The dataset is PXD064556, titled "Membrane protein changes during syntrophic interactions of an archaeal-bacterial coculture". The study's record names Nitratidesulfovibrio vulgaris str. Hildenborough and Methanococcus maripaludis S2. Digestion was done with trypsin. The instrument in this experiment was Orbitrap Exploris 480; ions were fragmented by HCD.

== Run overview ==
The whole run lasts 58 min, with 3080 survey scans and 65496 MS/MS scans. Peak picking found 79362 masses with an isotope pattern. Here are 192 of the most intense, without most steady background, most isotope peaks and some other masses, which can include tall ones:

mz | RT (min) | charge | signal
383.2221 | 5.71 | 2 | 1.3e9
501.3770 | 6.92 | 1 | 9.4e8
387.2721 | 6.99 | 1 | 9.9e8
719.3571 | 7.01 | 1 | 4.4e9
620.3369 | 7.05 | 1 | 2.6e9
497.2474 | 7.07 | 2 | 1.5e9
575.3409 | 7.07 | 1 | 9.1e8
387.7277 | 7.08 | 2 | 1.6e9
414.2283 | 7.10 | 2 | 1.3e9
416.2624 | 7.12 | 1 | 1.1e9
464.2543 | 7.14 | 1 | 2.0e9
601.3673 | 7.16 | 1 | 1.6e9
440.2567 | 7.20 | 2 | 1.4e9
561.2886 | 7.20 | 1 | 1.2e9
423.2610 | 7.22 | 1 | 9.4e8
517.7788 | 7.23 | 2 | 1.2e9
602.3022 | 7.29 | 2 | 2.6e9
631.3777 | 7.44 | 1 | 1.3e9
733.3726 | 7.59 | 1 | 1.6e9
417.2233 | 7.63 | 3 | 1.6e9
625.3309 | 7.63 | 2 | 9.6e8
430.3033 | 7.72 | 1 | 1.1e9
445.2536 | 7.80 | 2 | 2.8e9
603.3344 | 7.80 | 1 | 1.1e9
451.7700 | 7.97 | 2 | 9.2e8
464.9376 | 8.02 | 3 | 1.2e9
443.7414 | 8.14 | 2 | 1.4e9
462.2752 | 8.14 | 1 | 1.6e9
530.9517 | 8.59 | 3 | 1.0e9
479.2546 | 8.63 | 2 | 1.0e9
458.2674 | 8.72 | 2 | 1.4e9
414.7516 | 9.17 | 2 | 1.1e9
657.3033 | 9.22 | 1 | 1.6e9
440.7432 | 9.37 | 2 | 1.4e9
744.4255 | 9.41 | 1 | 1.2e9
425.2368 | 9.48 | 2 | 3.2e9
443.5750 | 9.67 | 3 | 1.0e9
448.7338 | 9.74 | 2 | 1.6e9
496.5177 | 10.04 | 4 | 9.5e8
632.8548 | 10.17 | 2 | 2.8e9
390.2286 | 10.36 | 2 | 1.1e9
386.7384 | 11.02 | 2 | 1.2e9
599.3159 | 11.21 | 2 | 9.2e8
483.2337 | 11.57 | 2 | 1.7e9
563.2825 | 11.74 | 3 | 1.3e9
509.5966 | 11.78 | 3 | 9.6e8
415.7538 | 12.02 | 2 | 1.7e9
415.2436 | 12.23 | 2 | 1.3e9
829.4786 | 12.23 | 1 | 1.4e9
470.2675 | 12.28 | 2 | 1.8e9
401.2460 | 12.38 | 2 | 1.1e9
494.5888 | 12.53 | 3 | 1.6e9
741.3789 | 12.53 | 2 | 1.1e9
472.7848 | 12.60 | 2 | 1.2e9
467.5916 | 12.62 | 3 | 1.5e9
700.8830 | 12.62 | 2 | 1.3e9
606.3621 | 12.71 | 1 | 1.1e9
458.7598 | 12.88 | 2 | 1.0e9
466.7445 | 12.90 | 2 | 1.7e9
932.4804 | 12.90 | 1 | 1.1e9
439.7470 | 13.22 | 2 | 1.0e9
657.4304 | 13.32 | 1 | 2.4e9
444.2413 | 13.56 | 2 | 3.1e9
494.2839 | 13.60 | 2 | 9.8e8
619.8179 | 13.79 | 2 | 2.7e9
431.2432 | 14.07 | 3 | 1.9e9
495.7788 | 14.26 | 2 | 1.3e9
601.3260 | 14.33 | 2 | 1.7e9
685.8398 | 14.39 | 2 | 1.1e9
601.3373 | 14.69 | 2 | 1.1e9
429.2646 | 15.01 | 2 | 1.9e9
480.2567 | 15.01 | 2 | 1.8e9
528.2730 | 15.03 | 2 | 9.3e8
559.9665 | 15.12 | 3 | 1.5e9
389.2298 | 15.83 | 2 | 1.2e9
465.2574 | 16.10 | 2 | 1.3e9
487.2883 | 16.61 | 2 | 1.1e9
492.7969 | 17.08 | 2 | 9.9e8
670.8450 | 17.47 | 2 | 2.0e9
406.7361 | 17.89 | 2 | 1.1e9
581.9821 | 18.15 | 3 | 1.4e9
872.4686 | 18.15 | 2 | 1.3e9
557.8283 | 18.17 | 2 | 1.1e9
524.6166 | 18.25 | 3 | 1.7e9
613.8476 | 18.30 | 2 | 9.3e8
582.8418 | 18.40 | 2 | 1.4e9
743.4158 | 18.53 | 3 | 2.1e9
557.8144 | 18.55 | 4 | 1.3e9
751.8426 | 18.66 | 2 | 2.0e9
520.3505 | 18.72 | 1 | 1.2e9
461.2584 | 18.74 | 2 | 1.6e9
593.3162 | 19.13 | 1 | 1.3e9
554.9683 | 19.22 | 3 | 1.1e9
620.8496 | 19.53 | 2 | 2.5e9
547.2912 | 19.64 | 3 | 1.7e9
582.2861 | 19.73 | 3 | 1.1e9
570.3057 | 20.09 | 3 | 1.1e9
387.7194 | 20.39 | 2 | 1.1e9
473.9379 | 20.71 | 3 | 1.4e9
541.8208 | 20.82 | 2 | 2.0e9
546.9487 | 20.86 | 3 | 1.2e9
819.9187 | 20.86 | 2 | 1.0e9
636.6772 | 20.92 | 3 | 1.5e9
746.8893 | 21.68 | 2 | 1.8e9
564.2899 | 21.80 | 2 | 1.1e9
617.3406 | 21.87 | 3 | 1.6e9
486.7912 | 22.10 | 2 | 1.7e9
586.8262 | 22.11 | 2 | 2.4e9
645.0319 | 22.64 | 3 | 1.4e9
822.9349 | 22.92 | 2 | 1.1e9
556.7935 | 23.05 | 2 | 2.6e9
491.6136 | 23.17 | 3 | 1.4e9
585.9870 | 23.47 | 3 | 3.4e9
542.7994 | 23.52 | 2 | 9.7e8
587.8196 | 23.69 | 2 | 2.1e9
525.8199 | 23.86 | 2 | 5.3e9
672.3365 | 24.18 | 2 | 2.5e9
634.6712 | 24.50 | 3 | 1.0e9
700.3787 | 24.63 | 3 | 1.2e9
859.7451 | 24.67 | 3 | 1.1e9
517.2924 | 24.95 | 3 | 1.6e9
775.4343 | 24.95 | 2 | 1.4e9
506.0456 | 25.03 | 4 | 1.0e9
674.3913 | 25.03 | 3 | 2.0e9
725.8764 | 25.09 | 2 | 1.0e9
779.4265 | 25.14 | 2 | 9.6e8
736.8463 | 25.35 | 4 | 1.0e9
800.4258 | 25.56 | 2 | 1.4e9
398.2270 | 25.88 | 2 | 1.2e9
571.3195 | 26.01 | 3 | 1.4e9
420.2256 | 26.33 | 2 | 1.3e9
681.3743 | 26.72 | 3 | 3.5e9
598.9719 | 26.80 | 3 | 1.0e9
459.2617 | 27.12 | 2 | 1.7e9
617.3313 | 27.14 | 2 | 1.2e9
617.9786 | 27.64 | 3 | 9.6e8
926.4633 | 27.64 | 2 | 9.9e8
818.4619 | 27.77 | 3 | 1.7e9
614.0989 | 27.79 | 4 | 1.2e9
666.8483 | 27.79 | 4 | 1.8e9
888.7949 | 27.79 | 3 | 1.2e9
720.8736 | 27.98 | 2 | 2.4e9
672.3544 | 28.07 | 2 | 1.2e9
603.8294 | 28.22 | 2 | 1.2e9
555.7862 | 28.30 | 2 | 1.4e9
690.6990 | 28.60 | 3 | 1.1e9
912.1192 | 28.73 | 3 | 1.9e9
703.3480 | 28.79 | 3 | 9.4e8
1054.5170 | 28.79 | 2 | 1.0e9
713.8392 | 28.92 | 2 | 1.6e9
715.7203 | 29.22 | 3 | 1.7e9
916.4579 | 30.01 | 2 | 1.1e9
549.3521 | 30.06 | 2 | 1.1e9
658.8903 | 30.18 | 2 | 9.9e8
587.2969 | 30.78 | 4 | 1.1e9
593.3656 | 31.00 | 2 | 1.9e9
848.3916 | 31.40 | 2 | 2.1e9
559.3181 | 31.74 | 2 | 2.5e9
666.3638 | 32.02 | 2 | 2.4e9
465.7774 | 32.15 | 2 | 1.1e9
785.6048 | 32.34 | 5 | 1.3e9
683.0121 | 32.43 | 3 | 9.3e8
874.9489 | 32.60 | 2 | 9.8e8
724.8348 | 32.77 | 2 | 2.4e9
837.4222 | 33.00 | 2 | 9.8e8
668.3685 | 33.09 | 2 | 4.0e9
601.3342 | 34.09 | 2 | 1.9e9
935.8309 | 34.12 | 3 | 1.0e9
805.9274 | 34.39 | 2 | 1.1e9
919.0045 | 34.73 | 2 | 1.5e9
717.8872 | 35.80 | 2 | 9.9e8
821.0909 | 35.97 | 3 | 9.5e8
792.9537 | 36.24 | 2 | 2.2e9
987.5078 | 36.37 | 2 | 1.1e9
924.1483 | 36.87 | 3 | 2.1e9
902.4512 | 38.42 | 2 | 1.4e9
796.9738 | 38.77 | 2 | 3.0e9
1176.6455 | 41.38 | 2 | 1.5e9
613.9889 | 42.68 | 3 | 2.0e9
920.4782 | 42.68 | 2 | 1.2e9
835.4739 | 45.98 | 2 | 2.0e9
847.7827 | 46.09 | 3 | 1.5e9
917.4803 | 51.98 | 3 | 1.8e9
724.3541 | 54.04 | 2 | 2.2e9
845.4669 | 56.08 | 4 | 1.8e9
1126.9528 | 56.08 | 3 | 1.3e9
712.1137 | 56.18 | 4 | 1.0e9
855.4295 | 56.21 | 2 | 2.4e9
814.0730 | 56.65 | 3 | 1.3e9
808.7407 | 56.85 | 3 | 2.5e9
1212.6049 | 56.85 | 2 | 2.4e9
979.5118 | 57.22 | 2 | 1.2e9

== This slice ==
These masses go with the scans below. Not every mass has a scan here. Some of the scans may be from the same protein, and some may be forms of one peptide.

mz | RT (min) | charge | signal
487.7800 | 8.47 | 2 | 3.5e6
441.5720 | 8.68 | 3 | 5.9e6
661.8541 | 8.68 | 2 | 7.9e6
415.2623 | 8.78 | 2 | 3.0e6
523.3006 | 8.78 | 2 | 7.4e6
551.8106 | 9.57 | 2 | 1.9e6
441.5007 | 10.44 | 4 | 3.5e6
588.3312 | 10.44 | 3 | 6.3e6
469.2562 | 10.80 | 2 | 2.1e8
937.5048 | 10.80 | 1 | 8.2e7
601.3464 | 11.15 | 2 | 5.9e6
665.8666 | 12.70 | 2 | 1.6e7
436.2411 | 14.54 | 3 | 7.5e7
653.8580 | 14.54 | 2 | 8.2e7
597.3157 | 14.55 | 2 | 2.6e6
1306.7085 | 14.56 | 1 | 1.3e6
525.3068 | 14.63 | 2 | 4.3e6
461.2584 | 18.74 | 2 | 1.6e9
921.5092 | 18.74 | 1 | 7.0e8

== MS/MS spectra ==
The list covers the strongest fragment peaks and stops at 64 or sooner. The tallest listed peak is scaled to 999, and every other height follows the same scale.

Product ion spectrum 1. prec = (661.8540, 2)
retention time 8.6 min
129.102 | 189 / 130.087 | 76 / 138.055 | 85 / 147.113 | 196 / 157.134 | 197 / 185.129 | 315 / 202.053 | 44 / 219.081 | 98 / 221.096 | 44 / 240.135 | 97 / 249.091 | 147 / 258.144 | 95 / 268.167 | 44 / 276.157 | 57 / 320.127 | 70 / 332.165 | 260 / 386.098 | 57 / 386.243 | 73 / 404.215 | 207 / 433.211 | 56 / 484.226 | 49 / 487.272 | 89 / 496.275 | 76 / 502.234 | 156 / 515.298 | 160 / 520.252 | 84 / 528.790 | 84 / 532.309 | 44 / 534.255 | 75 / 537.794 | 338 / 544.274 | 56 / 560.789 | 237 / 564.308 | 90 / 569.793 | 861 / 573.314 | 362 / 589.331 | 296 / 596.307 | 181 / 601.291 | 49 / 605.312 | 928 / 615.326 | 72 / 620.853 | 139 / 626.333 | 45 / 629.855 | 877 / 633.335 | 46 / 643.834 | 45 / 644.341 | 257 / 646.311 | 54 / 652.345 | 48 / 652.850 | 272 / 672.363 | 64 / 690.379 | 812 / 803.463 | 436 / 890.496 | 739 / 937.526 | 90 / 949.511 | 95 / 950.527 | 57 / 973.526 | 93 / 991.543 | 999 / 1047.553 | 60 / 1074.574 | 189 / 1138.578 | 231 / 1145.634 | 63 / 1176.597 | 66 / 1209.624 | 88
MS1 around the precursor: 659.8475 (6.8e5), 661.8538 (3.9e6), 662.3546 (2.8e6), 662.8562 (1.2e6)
Peptide: IAM(ox)TSITGKGAEK (prob. 0.99)
Peak identities: y1-H2O (129.102) | y1-NH3 (130.087) | y1 (147.113) | a2 (157.134) | b2 (185.129) | internal AM(ox) (219.081) | internal M(ox)T-CO (221.096) | internal M(ox)T (249.091) | y2-H2O (258.144) | b3-CH4SO (268.167) | y2 (276.157) | internal AM(ox)T (320.127) | b3 (332.165) | y4 (404.215) | b4 (433.211) | y10-H2O++ (487.272) | y10++ (496.275) | b5-H2O (502.234) | y5 (532.309) | y11-CH4SO++ (537.794) | y11-H2O++ (560.789) | y11++ (569.793) | y12-CH4SO++ (573.314) | y6 (589.331) | y12-H2O++ (596.307) | y12++ (605.312) | p-CH4SO++ (629.855) | b6 (633.335) | p-H2O++ (652.850) | y7-H2O (672.363) | y7 (690.379) | y8 (803.463) | y9 (890.496) | y10-H2O (973.526) | y10 (991.543) | b11 (1047.553) | y11-CH4SO (1074.574) | y11 (1138.578) | b12 (1176.597) | y12 (1209.624)

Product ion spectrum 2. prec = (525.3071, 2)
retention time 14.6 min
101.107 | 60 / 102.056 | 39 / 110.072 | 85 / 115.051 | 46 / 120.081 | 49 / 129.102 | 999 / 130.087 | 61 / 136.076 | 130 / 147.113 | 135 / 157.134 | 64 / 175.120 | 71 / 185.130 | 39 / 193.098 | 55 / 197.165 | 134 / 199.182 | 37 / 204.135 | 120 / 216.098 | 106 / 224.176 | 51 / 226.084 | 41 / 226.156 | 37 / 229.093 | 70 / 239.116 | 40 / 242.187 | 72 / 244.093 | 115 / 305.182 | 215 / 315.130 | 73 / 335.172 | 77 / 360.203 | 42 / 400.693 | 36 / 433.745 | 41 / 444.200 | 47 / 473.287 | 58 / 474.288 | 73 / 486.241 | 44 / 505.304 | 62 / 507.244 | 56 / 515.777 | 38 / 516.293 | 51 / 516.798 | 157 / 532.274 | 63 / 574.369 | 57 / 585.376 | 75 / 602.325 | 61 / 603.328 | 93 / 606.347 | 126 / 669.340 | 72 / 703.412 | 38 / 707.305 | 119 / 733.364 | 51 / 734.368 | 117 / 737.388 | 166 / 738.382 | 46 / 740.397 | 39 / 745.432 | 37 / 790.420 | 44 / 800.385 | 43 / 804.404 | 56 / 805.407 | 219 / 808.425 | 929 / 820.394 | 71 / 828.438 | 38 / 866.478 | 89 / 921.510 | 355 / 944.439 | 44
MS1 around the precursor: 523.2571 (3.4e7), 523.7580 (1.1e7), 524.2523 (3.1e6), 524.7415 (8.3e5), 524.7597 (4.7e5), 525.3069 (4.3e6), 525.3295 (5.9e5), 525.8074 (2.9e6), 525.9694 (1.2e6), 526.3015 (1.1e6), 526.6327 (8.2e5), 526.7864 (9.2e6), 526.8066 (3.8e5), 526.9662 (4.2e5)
Peptide: KIAMTSITGK (prob. 0.99)
Peak identities: a1 (101.107) | y1-H2O (129.102) | y1-NH3 (130.087) | y1 (147.113) | y2 (204.135) | b2-H2O (224.176) | b2 (242.187) | y3 (305.182) | y5 (505.304) | y6 (606.347) | y7 (737.388) | b7 (745.432) | y8-H2O (790.420) | y8 (808.425) | y9 (921.510)

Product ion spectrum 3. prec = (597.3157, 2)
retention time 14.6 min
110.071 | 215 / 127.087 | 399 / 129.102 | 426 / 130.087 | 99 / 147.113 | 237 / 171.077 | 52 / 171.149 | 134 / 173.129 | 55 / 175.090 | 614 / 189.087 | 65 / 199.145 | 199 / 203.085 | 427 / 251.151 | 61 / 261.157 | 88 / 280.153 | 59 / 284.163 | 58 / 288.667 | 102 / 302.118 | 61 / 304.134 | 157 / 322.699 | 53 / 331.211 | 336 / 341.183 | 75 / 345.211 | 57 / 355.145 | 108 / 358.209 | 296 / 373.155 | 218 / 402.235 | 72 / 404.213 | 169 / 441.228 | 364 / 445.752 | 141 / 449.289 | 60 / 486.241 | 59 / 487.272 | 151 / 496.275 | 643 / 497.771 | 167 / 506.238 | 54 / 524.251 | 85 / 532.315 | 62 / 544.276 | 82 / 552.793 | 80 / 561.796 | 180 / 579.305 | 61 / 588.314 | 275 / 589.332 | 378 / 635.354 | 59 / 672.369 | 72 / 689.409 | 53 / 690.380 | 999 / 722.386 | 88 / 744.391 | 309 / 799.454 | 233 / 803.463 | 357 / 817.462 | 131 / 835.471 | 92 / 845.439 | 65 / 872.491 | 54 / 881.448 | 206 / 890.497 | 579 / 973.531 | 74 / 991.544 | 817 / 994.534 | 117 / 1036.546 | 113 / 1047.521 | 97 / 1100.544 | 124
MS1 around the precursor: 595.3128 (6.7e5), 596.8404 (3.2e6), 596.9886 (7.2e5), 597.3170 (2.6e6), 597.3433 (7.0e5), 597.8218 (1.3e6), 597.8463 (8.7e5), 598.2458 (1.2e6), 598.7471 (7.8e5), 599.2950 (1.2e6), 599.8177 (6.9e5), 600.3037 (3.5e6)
Against scan 1, this peptide measures about 129.08 Da lighter. Recurring here: that scan's y4, y5, y6, y7, y8, y9, y10 and y10++. Moved by the same mass: scan 1's b3 to 203.085 (b2 here), b4 to 304.134 (b3 here), b12 to 1047.521 (b11 here).
Peptide: AMTSITGKGAEK (prob. 0.99)
Peak identities: y1-H2O (129.102) | y1-NH3 (130.087) | y1 (147.113) | internal TS-H2O (171.077) | a2 (175.090) | internal TS (189.087) | b2 (203.085) | b3 (304.134) | b4-H2O (373.155) | y8++ (402.235) | y4 (404.213) | y9++ (445.752) | b5-H2O (486.241) | y10-H2O++ (487.272) | y10++ (496.275) | y5 (532.315) | y11-H2O++ (552.793) | y11++ (561.796) | p-H2O++ (588.314) | y6 (589.332) | y7-H2O (672.369) | y7 (690.380) | y8 (803.463) | y9-H2O (872.491) | y9 (890.497) | y10-H2O (973.531) | y10 (991.544) | b11 (1047.521)

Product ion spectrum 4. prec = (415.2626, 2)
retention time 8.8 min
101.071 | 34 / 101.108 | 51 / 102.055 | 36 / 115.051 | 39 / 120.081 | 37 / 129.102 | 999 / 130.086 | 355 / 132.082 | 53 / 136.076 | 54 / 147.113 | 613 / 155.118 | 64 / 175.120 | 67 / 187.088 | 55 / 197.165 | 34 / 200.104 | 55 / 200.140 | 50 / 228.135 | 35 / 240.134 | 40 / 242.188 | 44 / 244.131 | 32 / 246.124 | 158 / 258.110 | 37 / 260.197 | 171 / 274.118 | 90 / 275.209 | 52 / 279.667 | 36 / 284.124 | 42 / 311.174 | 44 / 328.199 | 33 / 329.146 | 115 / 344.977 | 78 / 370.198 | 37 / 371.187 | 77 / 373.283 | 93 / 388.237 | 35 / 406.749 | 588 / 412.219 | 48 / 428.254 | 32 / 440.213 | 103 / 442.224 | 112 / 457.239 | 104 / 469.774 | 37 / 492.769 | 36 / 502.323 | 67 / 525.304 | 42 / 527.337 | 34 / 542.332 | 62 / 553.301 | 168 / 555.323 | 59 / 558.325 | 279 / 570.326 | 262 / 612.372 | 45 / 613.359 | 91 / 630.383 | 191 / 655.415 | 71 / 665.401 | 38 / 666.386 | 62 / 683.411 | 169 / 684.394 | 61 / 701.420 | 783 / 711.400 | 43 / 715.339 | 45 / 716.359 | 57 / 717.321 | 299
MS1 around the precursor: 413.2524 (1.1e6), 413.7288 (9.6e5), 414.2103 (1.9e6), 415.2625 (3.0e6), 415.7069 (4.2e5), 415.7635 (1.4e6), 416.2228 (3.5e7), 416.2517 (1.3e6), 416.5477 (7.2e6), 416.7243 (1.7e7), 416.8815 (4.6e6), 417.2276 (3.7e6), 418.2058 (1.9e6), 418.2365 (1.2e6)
Peptide: KAQELLK (prob. 0.99)
Peak identities: immonium Q (101.071) | a1 (101.108) | immonium E (102.055) | y1-H2O (129.102) | y1-NH3 (130.086) | y1 (147.113) | internal AQ (200.104) | b2 (200.140) | y2-H2O (242.188) | internal QE (258.110) | y2 (260.197) | b3-NH3 (311.174) | b3 (328.199) | internal AQE (329.146) | y3 (373.283) | p-NH3++ (406.749) | b4-NH3 (440.213) | b4 (457.239) | y4 (502.323) | a5 (542.332) | b5-NH3 (553.301) | b5 (570.326) | y5-H2O (612.372) | y5-NH3 (613.359) | y5 (630.383) | a6 (655.415) | b6-H2O (665.401) | b6-NH3 (666.386) | b6 (683.411) | y6-NH3 (684.394) | y6 (701.420)

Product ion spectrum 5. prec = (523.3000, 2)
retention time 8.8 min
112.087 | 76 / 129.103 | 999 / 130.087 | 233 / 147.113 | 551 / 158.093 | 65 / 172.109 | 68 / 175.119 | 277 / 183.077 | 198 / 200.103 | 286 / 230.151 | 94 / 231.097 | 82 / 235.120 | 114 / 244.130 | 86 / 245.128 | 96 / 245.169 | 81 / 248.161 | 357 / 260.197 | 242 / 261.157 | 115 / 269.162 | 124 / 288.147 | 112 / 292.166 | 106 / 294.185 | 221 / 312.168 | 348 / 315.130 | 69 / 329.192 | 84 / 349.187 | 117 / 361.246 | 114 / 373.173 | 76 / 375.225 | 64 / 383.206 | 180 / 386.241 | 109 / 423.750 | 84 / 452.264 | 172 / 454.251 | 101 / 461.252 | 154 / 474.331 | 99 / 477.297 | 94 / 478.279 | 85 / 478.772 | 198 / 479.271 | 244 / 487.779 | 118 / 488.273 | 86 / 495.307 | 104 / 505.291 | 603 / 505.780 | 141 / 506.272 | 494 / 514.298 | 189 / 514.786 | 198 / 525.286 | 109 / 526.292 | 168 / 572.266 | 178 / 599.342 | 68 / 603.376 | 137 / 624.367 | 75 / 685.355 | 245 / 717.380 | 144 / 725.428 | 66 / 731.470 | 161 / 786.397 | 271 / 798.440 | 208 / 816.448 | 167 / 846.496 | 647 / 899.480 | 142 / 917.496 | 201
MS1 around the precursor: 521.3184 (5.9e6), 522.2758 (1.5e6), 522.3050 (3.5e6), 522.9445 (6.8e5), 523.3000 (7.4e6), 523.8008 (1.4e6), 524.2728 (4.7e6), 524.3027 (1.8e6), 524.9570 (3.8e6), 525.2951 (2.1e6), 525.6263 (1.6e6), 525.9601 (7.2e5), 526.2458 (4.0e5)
Peptide: AQDKEILTK (prob. 0.99)
Peak identities: y1-H2O (129.103) | y1-NH3 (130.087) | y1 (147.113) | a2 (172.109) | b2-NH3 (183.077) | b2 (200.103) | y2-H2O (230.151) | internal DK (244.130) | y2 (248.161) | b3 (315.130) | y3 (361.246) | internal DKE (373.173) | y7++ (423.750) | y4 (474.331) | y8-H2O++ (478.772) | y8-NH3++ (479.271) | y8++ (487.779) | p-H2O++ (514.298) | p-NH3++ (514.786) | b5 (572.266) | y5 (603.376) | b6 (685.355) | y6 (731.470) | b7 (798.440) | y7 (846.496) | b8 (899.480)

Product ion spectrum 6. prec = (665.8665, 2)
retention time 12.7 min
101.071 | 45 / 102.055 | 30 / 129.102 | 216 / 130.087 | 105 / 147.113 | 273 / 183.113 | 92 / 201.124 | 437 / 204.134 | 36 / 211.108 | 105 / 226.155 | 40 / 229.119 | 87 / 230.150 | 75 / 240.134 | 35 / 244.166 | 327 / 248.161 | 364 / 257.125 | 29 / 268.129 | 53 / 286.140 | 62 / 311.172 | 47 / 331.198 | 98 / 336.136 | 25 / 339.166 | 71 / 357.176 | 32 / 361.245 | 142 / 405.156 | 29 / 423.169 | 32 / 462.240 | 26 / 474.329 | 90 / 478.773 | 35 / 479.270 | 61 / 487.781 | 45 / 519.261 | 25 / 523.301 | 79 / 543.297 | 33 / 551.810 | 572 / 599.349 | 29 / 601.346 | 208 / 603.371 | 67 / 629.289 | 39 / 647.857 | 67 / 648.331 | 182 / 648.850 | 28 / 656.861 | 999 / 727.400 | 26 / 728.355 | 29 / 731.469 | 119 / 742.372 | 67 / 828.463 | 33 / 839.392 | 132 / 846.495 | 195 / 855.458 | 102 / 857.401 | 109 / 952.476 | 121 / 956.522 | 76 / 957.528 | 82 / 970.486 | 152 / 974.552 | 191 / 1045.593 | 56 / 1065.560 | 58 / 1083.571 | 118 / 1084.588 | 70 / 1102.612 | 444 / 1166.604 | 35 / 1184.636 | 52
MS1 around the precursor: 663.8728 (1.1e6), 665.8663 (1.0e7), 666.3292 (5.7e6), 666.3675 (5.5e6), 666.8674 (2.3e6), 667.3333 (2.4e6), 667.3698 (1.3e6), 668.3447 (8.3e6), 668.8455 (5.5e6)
Compared with scan 5, the neutral mass is about 285.13 Da heavier. Shared peaks include scan 5's y1, y2, y3, y4, y5, y6, y7 and y8++. Shifted by that mass: scan 5's b5 to 857.401 (b8 here), b6 to 970.486 (b9 here), b7 to 1083.571 (b10 here).
Peptide: EVGAQDKEILTK (prob. 0.99)
Peak identities: immonium Q (101.071) | a1 (102.055) | y1-H2O (129.102) | y1-NH3 (130.087) | y1 (147.113) | a2 (201.124) | b2-H2O (211.108) | b2 (229.119) | y2-H2O (230.150) | y2 (248.161) | internal GAQ (257.125) | b3-H2O (268.129) | b3 (286.140) | b4-H2O (339.166) | b4 (357.176) | y3 (361.245) | y4 (474.329) | y8-H2O++ (478.773) | y8-NH3++ (479.270) | y8++ (487.781) | y9++ (523.301) | y10-NH3++ (543.297) | y10++ (551.810) | y11++ (601.346) | y5 (603.371) | p-H2O++ (656.861) | b7 (728.355) | y6 (731.469) | b8-H2O (839.392) | y7 (846.495) | b8 (857.401) | b9-H2O (952.476) | y8-NH3 (957.528) | b9 (970.486) | y8 (974.552) | y9 (1045.593) | b10-H2O (1065.560) | b10 (1083.571) | y10 (1102.612) | b11-H2O (1166.604)

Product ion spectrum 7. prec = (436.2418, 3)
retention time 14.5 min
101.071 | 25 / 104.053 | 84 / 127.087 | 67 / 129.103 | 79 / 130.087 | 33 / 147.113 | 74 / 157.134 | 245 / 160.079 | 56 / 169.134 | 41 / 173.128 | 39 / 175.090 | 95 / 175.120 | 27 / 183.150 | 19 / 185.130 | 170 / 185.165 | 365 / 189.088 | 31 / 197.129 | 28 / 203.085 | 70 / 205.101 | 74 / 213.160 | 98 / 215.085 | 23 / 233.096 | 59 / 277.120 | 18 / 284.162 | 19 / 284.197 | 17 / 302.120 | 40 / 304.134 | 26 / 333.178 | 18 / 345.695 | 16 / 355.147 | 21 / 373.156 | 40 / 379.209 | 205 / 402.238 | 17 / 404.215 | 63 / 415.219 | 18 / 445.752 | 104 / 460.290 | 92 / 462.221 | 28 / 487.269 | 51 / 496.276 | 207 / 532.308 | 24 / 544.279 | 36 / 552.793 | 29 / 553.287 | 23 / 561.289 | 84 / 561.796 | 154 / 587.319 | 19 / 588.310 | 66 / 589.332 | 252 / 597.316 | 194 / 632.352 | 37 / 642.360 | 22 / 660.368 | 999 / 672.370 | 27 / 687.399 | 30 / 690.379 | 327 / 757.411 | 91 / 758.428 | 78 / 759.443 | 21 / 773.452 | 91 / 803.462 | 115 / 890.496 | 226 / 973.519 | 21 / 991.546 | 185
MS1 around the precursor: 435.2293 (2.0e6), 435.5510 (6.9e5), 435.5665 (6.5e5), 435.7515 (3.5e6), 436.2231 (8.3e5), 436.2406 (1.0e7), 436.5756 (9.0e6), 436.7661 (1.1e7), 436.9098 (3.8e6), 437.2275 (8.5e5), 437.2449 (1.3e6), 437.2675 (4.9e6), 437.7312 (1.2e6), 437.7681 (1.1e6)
Against scan 1, this peptide measures about 15.99 Da lighter. The peaks in common include that scan's y4, y5, y6, y7, y8, y9, y10 and y10++. Moved by the same mass, divided by the ion's charge: that scan's y11++ to 561.796, y12++ to 597.316.
Peptide: IAMTSITGKGAEK (prob. 0.99)
Peak identities: immonium M (104.053) | y1-H2O (129.103) | y1-NH3 (130.087) | y1 (147.113) | a2 (157.134) | internal AM-CO (175.090) | b2 (185.130) | internal TS (189.088) | internal AM (203.085) | internal MT-CO (205.101) | internal MT-H2O (215.085) | internal MT (233.096) | internal AMT (304.134) | y7++ (345.695) | y8++ (402.238) | y4 (404.215) | y9++ (445.752) | y10-H2O++ (487.269) | y10++ (496.276) | y5 (532.308) | y11-H2O++ (552.793) | y11-NH3++ (553.287) | y11++ (561.796) | y12-H2O++ (588.310) | y6 (589.332) | y12++ (597.316) | y7-H2O (672.370) | y7 (690.379) | y8 (803.462) | y9 (890.496) | y10 (991.546)
Probable second peptide in the scan: LPVVEGEK (2+, m/z 435.75): y3 (333.178) | y4 (462.221) | y5 (561.289) | y7 (757.411)

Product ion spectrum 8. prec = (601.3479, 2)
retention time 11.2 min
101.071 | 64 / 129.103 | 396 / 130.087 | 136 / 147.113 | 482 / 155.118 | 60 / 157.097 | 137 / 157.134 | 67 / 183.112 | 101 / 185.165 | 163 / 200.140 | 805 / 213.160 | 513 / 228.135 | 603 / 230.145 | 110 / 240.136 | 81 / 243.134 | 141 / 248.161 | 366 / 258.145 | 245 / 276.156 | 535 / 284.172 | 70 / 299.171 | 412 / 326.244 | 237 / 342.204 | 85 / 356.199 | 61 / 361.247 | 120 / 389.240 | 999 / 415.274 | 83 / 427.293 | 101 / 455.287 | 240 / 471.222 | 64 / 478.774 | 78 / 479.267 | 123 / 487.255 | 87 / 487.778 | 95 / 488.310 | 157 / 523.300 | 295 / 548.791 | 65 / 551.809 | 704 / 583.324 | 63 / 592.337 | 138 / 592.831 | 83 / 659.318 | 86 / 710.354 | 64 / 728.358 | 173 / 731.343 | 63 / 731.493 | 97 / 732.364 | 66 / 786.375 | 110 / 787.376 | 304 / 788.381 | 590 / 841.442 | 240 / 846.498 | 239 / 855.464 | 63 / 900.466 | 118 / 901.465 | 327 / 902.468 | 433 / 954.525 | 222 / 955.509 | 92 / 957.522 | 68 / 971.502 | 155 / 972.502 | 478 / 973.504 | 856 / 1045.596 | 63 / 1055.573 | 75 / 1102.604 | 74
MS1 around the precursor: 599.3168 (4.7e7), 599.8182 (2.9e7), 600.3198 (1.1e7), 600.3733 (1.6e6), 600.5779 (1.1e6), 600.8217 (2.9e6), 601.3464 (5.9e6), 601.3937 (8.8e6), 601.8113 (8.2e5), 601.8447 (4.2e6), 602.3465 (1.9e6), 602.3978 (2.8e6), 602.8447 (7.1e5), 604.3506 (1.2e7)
Against scan 6, this peptide measures about 129.04 Da lighter. The peaks in common include scan 6's y2, y3, y7, y8++, y9, y9++, y10 and y10++. Moved by the same mass: that scan's b3 to 157.097 (b2 here), b4 to 228.135 (b3 here), b8 to 728.358 (b7 here), b9 to 841.442 (b8 here), b10 to 954.525 (b9 here).
Peptide: VGAQDKEILTK (prob. 0.99)
Peak identities: immonium Q (101.071) | a2 (129.103) | y1-NH3 (130.087) | y1 (147.113) | b2 (157.097) | a3 (200.140) | b3 (228.135) | internal KE-H2O (240.136) | internal EI (243.134) | y2 (248.161) | internal KE (258.145) | y3 (361.247) | b5 (471.222) | y8-H2O++ (478.774) | y8-NH3++ (479.267) | y8++ (487.778) | y9++ (523.300) | y10++ (551.809) | p-H2O++ (592.337) | p-NH3++ (592.831) | b7-H2O (710.354) | b7 (728.358) | b8 (841.442) | y7 (846.498) | b9 (954.525) | y8-NH3 (957.522) | y9 (1045.596) | b10 (1055.573) | y10 (1102.604)

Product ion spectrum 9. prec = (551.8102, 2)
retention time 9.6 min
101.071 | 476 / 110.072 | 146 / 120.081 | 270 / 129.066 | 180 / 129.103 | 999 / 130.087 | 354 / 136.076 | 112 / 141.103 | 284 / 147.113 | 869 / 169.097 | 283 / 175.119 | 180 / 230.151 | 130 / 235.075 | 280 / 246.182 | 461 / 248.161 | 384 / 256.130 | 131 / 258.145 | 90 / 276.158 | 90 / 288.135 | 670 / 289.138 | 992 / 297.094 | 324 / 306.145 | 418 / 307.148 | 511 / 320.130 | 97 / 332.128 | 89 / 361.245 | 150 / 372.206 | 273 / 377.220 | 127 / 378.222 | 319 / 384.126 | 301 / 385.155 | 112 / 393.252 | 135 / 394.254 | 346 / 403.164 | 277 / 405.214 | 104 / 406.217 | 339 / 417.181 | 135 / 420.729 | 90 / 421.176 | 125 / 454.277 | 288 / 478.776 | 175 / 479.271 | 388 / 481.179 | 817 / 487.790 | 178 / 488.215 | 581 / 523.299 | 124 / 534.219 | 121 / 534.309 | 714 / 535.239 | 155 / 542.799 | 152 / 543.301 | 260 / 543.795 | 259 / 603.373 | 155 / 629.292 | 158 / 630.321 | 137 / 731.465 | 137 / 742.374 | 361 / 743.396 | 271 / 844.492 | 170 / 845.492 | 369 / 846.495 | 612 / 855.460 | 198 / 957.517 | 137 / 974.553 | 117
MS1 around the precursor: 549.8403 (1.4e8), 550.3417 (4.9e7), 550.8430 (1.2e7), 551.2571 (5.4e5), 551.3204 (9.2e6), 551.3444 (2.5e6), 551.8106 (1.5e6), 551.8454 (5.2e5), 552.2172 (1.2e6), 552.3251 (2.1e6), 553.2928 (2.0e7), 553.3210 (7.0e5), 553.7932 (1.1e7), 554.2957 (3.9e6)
Compared with scan 5, the neutral mass is about 57.02 Da heavier. Shared peaks include that scan's y1, y2, y3, y5, y6 and y7. Shifted by that mass: that scan's b5 to 629.292 (b6 here), b6 to 742.374 (b7 here), b7 to 855.460 (b8 here).
Peptide: GAQDKEILTK (prob. 0.99)
Peak identities: a2 (101.071) | b2 (129.066) | y1-H2O (129.103) | y1-NH3 (130.087) | y1 (147.113) | y2-H2O (230.151) | y2 (248.161) | b6-H2O++ (306.145) | y3 (361.245) | y8-H2O++ (478.776) | y8-NH3++ (479.271) | y9++ (523.299) | p-H2O++ (542.799) | p-NH3++ (543.301) | y5 (603.373) | b6 (629.292) | y6 (731.465) | b7 (742.374) | y7 (846.495) | b8 (855.460) | y8 (974.553)

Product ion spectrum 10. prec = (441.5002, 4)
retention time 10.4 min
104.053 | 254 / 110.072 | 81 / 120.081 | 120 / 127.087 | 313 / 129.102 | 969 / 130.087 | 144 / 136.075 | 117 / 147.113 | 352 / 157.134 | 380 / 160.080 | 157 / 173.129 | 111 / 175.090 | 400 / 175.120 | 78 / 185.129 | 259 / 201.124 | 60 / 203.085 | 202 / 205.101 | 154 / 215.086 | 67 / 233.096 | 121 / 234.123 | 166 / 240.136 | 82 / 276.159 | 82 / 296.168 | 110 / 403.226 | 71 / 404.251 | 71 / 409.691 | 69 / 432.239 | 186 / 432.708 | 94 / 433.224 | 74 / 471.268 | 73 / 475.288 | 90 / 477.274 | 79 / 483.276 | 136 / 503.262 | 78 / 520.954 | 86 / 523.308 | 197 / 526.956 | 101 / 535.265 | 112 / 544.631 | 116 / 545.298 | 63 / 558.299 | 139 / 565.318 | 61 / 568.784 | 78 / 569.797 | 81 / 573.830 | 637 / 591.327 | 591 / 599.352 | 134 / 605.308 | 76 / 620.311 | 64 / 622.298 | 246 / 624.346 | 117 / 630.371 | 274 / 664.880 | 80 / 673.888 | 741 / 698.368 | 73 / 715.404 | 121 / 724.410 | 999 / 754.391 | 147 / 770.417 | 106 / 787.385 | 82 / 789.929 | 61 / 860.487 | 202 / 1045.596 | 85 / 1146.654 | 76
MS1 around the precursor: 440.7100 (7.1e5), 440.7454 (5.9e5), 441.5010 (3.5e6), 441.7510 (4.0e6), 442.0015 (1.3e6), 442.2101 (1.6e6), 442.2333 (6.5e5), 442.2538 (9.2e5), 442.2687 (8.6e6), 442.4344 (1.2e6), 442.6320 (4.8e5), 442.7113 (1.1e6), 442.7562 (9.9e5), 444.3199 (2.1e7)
Against scan 7, this peptide measures about 456.27 Da heavier. Recurring here: that scan's b2 and y1. Moved by the same mass, divided by the ion's charge: scan 7's y4 to 860.487 (y8 here), y6 to 1045.596 (y10 here), y7 to 1146.654 (y11 here), y7++ to 573.830 (y11++ here), y8++ to 630.371 (y12++ here).
Peptide: IAMTSITGKGAEKAKEK (prob. 0.99)
Peak identities: immonium M (104.053) | y1-H2O (129.102) | y1-NH3 (130.087) | y1 (147.113) | a2 (157.134) | internal SI-CO (173.129) | internal AM-CO (175.090) | b2 (185.129) | internal SI (201.124) | internal AM (203.085) | internal MT-CO (205.101) | internal MT-H2O (215.086) | internal MT (233.096) | y2 (276.159) | y3 (404.251) | y4 (475.288) | y14+++ (483.276) | y10++ (523.308) | y15+++ (526.956) | y11-NH3++ (565.318) | y11++ (573.830) | y12++ (630.371) | y13-H2O++ (664.880) | y13++ (673.888) | y6-NH3 (715.404) | y14++ (724.410) | y15++ (789.929) | y8 (860.487) | y10 (1045.596) | y11 (1146.654)

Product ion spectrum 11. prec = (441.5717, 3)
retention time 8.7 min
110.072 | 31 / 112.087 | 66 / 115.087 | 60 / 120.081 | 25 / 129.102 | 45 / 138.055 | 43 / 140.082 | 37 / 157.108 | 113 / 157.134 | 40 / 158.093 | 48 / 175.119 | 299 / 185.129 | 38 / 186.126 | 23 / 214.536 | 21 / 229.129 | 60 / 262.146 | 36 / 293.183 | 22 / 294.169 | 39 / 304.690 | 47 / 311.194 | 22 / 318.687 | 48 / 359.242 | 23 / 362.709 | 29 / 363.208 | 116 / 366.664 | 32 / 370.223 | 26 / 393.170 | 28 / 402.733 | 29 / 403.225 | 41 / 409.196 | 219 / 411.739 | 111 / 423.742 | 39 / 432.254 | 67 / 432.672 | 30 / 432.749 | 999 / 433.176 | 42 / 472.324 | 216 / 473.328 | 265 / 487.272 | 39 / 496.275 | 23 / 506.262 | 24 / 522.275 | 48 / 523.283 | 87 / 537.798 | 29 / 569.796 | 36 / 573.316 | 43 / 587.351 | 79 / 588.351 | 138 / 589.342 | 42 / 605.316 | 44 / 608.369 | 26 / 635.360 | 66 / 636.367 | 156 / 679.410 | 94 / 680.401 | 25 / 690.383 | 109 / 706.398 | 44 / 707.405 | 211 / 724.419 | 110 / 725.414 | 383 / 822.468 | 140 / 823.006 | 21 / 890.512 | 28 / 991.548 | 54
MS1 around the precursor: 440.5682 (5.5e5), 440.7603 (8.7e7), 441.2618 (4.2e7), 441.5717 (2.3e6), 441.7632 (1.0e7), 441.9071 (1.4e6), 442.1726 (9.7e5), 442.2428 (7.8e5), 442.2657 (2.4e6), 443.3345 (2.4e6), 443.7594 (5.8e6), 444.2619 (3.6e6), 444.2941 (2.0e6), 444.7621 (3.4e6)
Same neutral mass as scan 1, at another charge and at about the same time. Recurring here: that scan's b2, y6, y7, y9, y10, y10++, y11++ and y12++.
Peptide: IAM(ox)TSITGKGAEK (prob. 0.90)
Peak identities: y1-H2O (129.102) | a2 (157.134) | b2 (185.129) | y10-H2O++ (487.272) | y10++ (496.275) | y11-CH4SO++ (537.798) | y11++ (569.796) | y12-CH4SO++ (573.316) | y6 (589.342) | y12++ (605.316) | y7 (690.383) | y9 (890.512) | y10 (991.548)
Probable second peptide in the scan: RHDLLAR (2+, m/z 440.76): y1 (175.119) | b2 (294.169) | y3 (359.242) | b3 (409.196) | y4 (472.324) | y5 (587.351) | y6 (724.419)

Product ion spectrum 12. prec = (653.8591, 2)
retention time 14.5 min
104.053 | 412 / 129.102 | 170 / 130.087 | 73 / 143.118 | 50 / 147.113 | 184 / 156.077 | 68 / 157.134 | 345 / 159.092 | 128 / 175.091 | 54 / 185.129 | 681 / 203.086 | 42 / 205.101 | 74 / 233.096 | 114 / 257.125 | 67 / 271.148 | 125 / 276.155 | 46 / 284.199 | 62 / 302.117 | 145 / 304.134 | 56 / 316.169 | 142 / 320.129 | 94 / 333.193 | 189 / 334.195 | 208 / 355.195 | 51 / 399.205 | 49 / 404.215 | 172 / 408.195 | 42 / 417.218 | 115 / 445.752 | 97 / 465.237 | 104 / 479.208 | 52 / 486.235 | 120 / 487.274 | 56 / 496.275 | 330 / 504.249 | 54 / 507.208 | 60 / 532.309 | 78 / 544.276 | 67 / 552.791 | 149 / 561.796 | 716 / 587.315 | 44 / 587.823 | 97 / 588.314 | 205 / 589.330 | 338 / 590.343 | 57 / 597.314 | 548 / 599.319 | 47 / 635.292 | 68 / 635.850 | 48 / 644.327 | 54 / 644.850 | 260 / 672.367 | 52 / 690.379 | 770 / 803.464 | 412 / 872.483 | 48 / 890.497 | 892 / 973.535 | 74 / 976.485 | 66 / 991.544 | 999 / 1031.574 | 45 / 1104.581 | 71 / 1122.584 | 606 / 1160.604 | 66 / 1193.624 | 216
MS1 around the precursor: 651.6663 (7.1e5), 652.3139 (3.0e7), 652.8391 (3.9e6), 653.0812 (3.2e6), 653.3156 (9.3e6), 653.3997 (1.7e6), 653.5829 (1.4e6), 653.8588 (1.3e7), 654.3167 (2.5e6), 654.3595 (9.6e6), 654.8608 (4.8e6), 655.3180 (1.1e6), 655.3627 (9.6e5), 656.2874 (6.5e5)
The same neutral mass as scan 7, in a different charge state and at about the same time. Recurring here: that scan's y7, y8, y9, y9++, y10, y10++, y11++ and y12++.
Peptide: IAMTSITGKGAEK (prob. 0.99)
Peak identities: immonium M (104.053) | y1-H2O (129.102) | y1-NH3 (130.087) | y1 (147.113) | a2 (157.134) | internal AM-CO (175.091) | b2 (185.129) | internal AM (203.086) | internal MT-CO (205.101) | internal MT (233.096) | y2 (276.155) | internal MTS-H2O (302.117) | internal AMT (304.134) | b3 (316.169) | internal MTS (320.129) | b4-H2O (399.205) | y4 (404.215) | b4 (417.218) | y9++ (445.752) | b5-H2O (486.235) | y10-H2O++ (487.274) | y10++ (496.275) | b5 (504.249) | y5 (532.309) | y11-H2O++ (552.791) | y11++ (561.796) | y12-H2O++ (588.314) | y6 (589.330) | y12++ (597.314) | b6-H2O (599.319) | p-H2O++ (644.850) | y7-H2O (672.367) | y7 (690.379) | y8 (803.464) | y9-H2O (872.483) | y9 (890.497) | y10-H2O (973.535) | y10 (991.544) | y11-H2O (1104.581) | y11 (1122.584) | b12 (1160.604) | y12 (1193.624)

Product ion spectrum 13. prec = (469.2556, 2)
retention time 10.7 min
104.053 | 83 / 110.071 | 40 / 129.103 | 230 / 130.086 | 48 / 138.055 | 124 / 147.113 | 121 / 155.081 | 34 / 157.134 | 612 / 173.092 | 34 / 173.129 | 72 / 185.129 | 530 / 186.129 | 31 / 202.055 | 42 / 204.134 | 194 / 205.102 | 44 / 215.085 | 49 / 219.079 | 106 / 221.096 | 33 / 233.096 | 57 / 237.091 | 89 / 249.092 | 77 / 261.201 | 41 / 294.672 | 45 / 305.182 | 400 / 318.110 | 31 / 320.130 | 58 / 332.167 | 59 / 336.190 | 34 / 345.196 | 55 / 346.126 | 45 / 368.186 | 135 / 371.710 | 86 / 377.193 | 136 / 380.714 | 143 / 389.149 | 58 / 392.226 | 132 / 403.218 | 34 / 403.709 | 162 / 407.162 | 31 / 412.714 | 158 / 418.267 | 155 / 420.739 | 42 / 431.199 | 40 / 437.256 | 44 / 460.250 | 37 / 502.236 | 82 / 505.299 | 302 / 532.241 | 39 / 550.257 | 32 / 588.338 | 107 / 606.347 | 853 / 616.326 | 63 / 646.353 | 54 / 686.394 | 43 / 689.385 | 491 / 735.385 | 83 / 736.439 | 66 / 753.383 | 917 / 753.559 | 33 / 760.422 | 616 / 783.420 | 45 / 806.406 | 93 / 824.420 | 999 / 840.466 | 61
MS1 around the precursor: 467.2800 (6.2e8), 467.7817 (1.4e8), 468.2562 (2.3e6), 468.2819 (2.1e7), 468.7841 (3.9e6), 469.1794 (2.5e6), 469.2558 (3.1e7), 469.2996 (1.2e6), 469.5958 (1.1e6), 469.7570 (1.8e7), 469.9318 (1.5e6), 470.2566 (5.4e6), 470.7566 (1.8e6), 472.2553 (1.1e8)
Against scan 11, this peptide measures about 385.20 Da lighter. Shared peaks include scan 11's b2. Shifted by that mass, divided by the ion's charge: that scan's y7 to 305.182 (y3 here), y10 to 606.347 (y6 here), y11++ to 377.193 (y7++ here), y12++ to 412.714 (y8++ here).
Peptide: IAM(ox)TSITGK (prob. 0.99)
Peak identities: immonium M (104.053) | y1-H2O (129.103) | y1-NH3 (130.086) | y1 (147.113) | a2 (157.134) | b2 (185.129) | y2 (204.134) | internal AM(ox) (219.079) | internal M(ox)T-CO (221.096) | internal M(ox)T (249.092) | y6-H2O++ (294.672) | y3 (305.182) | internal AM(ox)T (320.130) | b3 (332.167) | y7-CH4SO++ (345.196) | y7-H2O++ (368.186) | y7++ (377.193) | y8-CH4SO++ (380.714) | internal TSIT (403.218) | y8-H2O++ (403.709) | internal AM(ox)TS (407.162) | y8++ (412.714) | y4 (418.267) | p-CH4SO++ (437.256) | p-H2O++ (460.250) | b5-H2O (502.236) | y5 (505.299) | y6-H2O (588.338) | y6 (606.347) | y7-CH4SO (689.385) | y7 (753.383) | y8-CH4SO (760.422) | y8-H2O (806.406) | y8 (824.420)

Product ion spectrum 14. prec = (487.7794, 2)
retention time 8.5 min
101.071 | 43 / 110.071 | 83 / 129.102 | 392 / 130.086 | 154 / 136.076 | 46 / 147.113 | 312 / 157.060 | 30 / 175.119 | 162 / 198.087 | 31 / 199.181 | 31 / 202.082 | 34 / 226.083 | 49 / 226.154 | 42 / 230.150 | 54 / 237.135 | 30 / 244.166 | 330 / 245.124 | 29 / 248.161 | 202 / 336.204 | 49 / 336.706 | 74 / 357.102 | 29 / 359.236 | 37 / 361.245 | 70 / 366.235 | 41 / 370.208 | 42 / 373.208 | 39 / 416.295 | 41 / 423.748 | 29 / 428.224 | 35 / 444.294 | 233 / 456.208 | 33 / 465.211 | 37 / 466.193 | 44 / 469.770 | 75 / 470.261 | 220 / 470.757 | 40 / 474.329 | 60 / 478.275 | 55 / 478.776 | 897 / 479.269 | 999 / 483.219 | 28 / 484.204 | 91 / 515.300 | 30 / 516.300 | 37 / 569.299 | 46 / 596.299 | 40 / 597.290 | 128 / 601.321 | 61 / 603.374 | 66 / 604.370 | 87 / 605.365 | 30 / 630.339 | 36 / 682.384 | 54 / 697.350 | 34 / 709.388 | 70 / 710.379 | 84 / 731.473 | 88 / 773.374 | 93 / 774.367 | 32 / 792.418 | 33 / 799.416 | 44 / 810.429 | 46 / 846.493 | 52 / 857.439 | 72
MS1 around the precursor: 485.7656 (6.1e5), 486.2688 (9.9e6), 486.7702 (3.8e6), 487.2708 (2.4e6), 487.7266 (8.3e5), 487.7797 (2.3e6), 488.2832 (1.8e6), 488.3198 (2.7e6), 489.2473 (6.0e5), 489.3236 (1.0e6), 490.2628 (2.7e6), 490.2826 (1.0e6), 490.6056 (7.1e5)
Against scan 5, this peptide measures about 71.04 Da lighter. The peaks in common include scan 5's y1, y2, y3, y4, y5, y6, y7 and y7++.
Peptide: QDKEILTK (prob. 0.99)
Peak identities: a1 (101.071) | y1-H2O (129.102) | y1-NH3 (130.086) | y1 (147.113) | b2-H2O (226.083) | y2-H2O (230.150) | y2 (248.161) | y3 (361.245) | y6++ (366.235) | y7++ (423.748) | y4 (474.329) | p-H2O++ (478.776) | p-NH3++ (479.269) | b4-H2O (483.219) | b4-NH3 (484.204) | b5-H2O (596.299) | b5-NH3 (597.290) | y5 (603.374) | b6-H2O (709.388) | b6-NH3 (710.379) | y6 (731.473) | b7-H2O (810.429) | y7 (846.493)

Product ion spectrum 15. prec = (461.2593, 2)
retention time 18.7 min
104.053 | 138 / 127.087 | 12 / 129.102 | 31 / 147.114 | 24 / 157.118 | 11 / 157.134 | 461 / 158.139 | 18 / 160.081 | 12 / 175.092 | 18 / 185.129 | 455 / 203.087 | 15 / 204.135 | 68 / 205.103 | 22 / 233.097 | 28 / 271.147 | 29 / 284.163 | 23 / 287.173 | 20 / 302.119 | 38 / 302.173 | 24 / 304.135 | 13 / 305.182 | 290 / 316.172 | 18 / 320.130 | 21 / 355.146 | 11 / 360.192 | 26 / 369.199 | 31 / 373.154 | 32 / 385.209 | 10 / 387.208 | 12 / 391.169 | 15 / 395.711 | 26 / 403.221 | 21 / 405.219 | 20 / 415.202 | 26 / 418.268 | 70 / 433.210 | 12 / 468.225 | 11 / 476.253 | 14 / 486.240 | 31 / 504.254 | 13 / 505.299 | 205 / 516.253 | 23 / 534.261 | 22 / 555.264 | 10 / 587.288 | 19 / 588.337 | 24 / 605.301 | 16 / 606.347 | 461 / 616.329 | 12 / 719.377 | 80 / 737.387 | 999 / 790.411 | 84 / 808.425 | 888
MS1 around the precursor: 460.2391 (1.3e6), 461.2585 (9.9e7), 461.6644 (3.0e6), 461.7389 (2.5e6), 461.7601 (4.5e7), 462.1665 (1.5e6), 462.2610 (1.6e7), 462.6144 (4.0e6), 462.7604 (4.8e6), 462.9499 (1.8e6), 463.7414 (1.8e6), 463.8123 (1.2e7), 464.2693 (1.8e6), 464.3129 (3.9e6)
Compared with scan 13, this peptide measures about 15.99 Da lighter. Recurring here: scan 13's b2, y1, y2, y3, y4, y5 and y6. Moved by the same mass, divided by the ion's charge: scan 13's b3 to 316.172, y7 to 737.387, y7++ to 369.199, y8 to 808.425.
Peptide: IAMTSITGK (prob. 0.99)
Peak identities: immonium M (104.053) | y1-H2O (129.102) | y1 (147.114) | a2 (157.134) | a2 13C (158.139) | internal AM-CO (175.092) | b2 (185.129) | internal AM (203.087) | y2 (204.135) | internal MT-CO (205.103) | internal MT (233.097) | internal TSI-H2O (284.163) | y3-H2O (287.173) | internal MTS-H2O (302.119) | internal TSI (302.173) | internal AMT (304.135) | y3 (305.182) | b3 (316.172) | internal MTS (320.130) | y7-H2O++ (360.192) | y7++ (369.199) | y8-H2O++ (395.711) | internal TSIT (403.221) | y4 (418.268) | internal MTSI (433.210) | a5 (476.253) | b5-H2O (486.240) | b5 (504.254) | y5 (505.299) | y6-H2O (588.337) | y6 (606.347) | y7-H2O (719.377) | y7 (737.387) | y8-H2O (790.411) | y8 (808.425)

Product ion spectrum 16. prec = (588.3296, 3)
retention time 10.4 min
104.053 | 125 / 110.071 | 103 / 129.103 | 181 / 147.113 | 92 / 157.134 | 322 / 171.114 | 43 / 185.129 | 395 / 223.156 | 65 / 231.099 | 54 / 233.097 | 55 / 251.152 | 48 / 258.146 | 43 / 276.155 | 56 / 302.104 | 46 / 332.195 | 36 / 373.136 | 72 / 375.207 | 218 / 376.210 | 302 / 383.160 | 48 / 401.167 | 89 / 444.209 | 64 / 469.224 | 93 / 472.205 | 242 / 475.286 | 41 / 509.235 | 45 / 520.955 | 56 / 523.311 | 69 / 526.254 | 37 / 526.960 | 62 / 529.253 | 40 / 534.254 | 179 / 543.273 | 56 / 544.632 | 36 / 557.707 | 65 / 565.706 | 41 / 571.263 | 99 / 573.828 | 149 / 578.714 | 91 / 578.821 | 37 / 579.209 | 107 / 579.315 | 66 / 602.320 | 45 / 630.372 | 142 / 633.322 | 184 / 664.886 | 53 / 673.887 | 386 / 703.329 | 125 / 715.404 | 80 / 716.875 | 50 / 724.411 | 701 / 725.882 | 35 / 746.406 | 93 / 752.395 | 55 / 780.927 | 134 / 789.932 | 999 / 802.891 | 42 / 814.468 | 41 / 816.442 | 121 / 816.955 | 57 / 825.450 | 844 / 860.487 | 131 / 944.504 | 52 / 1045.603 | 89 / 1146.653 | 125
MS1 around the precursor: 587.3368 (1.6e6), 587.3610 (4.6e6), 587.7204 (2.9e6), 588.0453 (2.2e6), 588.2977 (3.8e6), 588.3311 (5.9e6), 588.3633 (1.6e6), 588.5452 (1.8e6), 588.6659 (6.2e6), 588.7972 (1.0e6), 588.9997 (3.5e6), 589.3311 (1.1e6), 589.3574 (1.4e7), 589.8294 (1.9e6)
Same neutral mass as scan 10, at another charge and at about the same time. Recurring here: that scan's y10++, y11, y11++, y12++, y13++, y14++, y15++ and y15+++.
Peptide: IAMTSITGKGAEKAKEK (prob. 0.99)
Peak identities: immonium M (104.053) | y1-H2O (129.103) | y1 (147.113) | a2 (157.134) | b2 (185.129) | internal MT (233.097) | y2-H2O (258.146) | y2 (276.155) | y4 (475.286) | y10++ (523.311) | y15+++ (526.960) | y11++ (573.828) | y12++ (630.372) | y13-H2O++ (664.886) | y13++ (673.887) | y6-NH3 (715.404) | y14++ (724.411) | y15-H2O++ (780.927) | y15++ (789.932) | y16-H2O++ (816.442) | y16++ (825.450) | y8 (860.487) | y10 (1045.603) | y11 (1146.653)
Probable second peptide in the scan: HIEEHGKMKEADPTLVSDNAK (4+, m/z 588.05): b2 (251.152) | y3 (332.195) | b4 (509.235) | y5 (534.254) | y6 (633.322) | y7 (746.406) | y9 (944.504)

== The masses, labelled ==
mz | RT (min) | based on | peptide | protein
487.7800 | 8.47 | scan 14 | QDKEILTK | groL
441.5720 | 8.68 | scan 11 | IAM(ox)TSITGKGAEK | groL
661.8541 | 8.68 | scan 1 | IAM(ox)TSITGKGAEK | groL
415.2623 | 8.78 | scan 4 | KAQELLK | groL
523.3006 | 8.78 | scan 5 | AQDKEILTK | groL
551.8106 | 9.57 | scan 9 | GAQDKEILTK | groL
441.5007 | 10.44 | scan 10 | IAMTSITGKGAEKAKEK | groL
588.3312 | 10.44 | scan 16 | IAMTSITGKGAEKAKEK | groL
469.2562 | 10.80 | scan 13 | IAM(ox)TSITGK | groL
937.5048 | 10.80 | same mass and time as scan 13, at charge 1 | IAM(ox)TSITGK | groL
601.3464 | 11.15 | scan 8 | VGAQDKEILTK | groL
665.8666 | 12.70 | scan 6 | EVGAQDKEILTK | groL
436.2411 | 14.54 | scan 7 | IAMTSITGKGAEK | groL
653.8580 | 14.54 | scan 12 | IAMTSITGKGAEK | groL
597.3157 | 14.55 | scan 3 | AMTSITGKGAEK | groL
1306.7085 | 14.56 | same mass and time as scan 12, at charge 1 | IAMTSITGKGAEK | groL
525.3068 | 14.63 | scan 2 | KIAMTSITGK | groL
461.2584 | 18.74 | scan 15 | IAMTSITGK | groL
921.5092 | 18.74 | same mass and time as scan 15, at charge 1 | IAMTSITGK | groL

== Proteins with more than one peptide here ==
- Scans 1, 2, 3, 4, 5, 6, 7, 8, 9, 10, 11, 12, 13, 14, 15 and 16: 11 peptides of Thermosome subunit (groL, A0A2L1CBG1). These scans cover residues 130-136 and 141-169 of its 543 residues.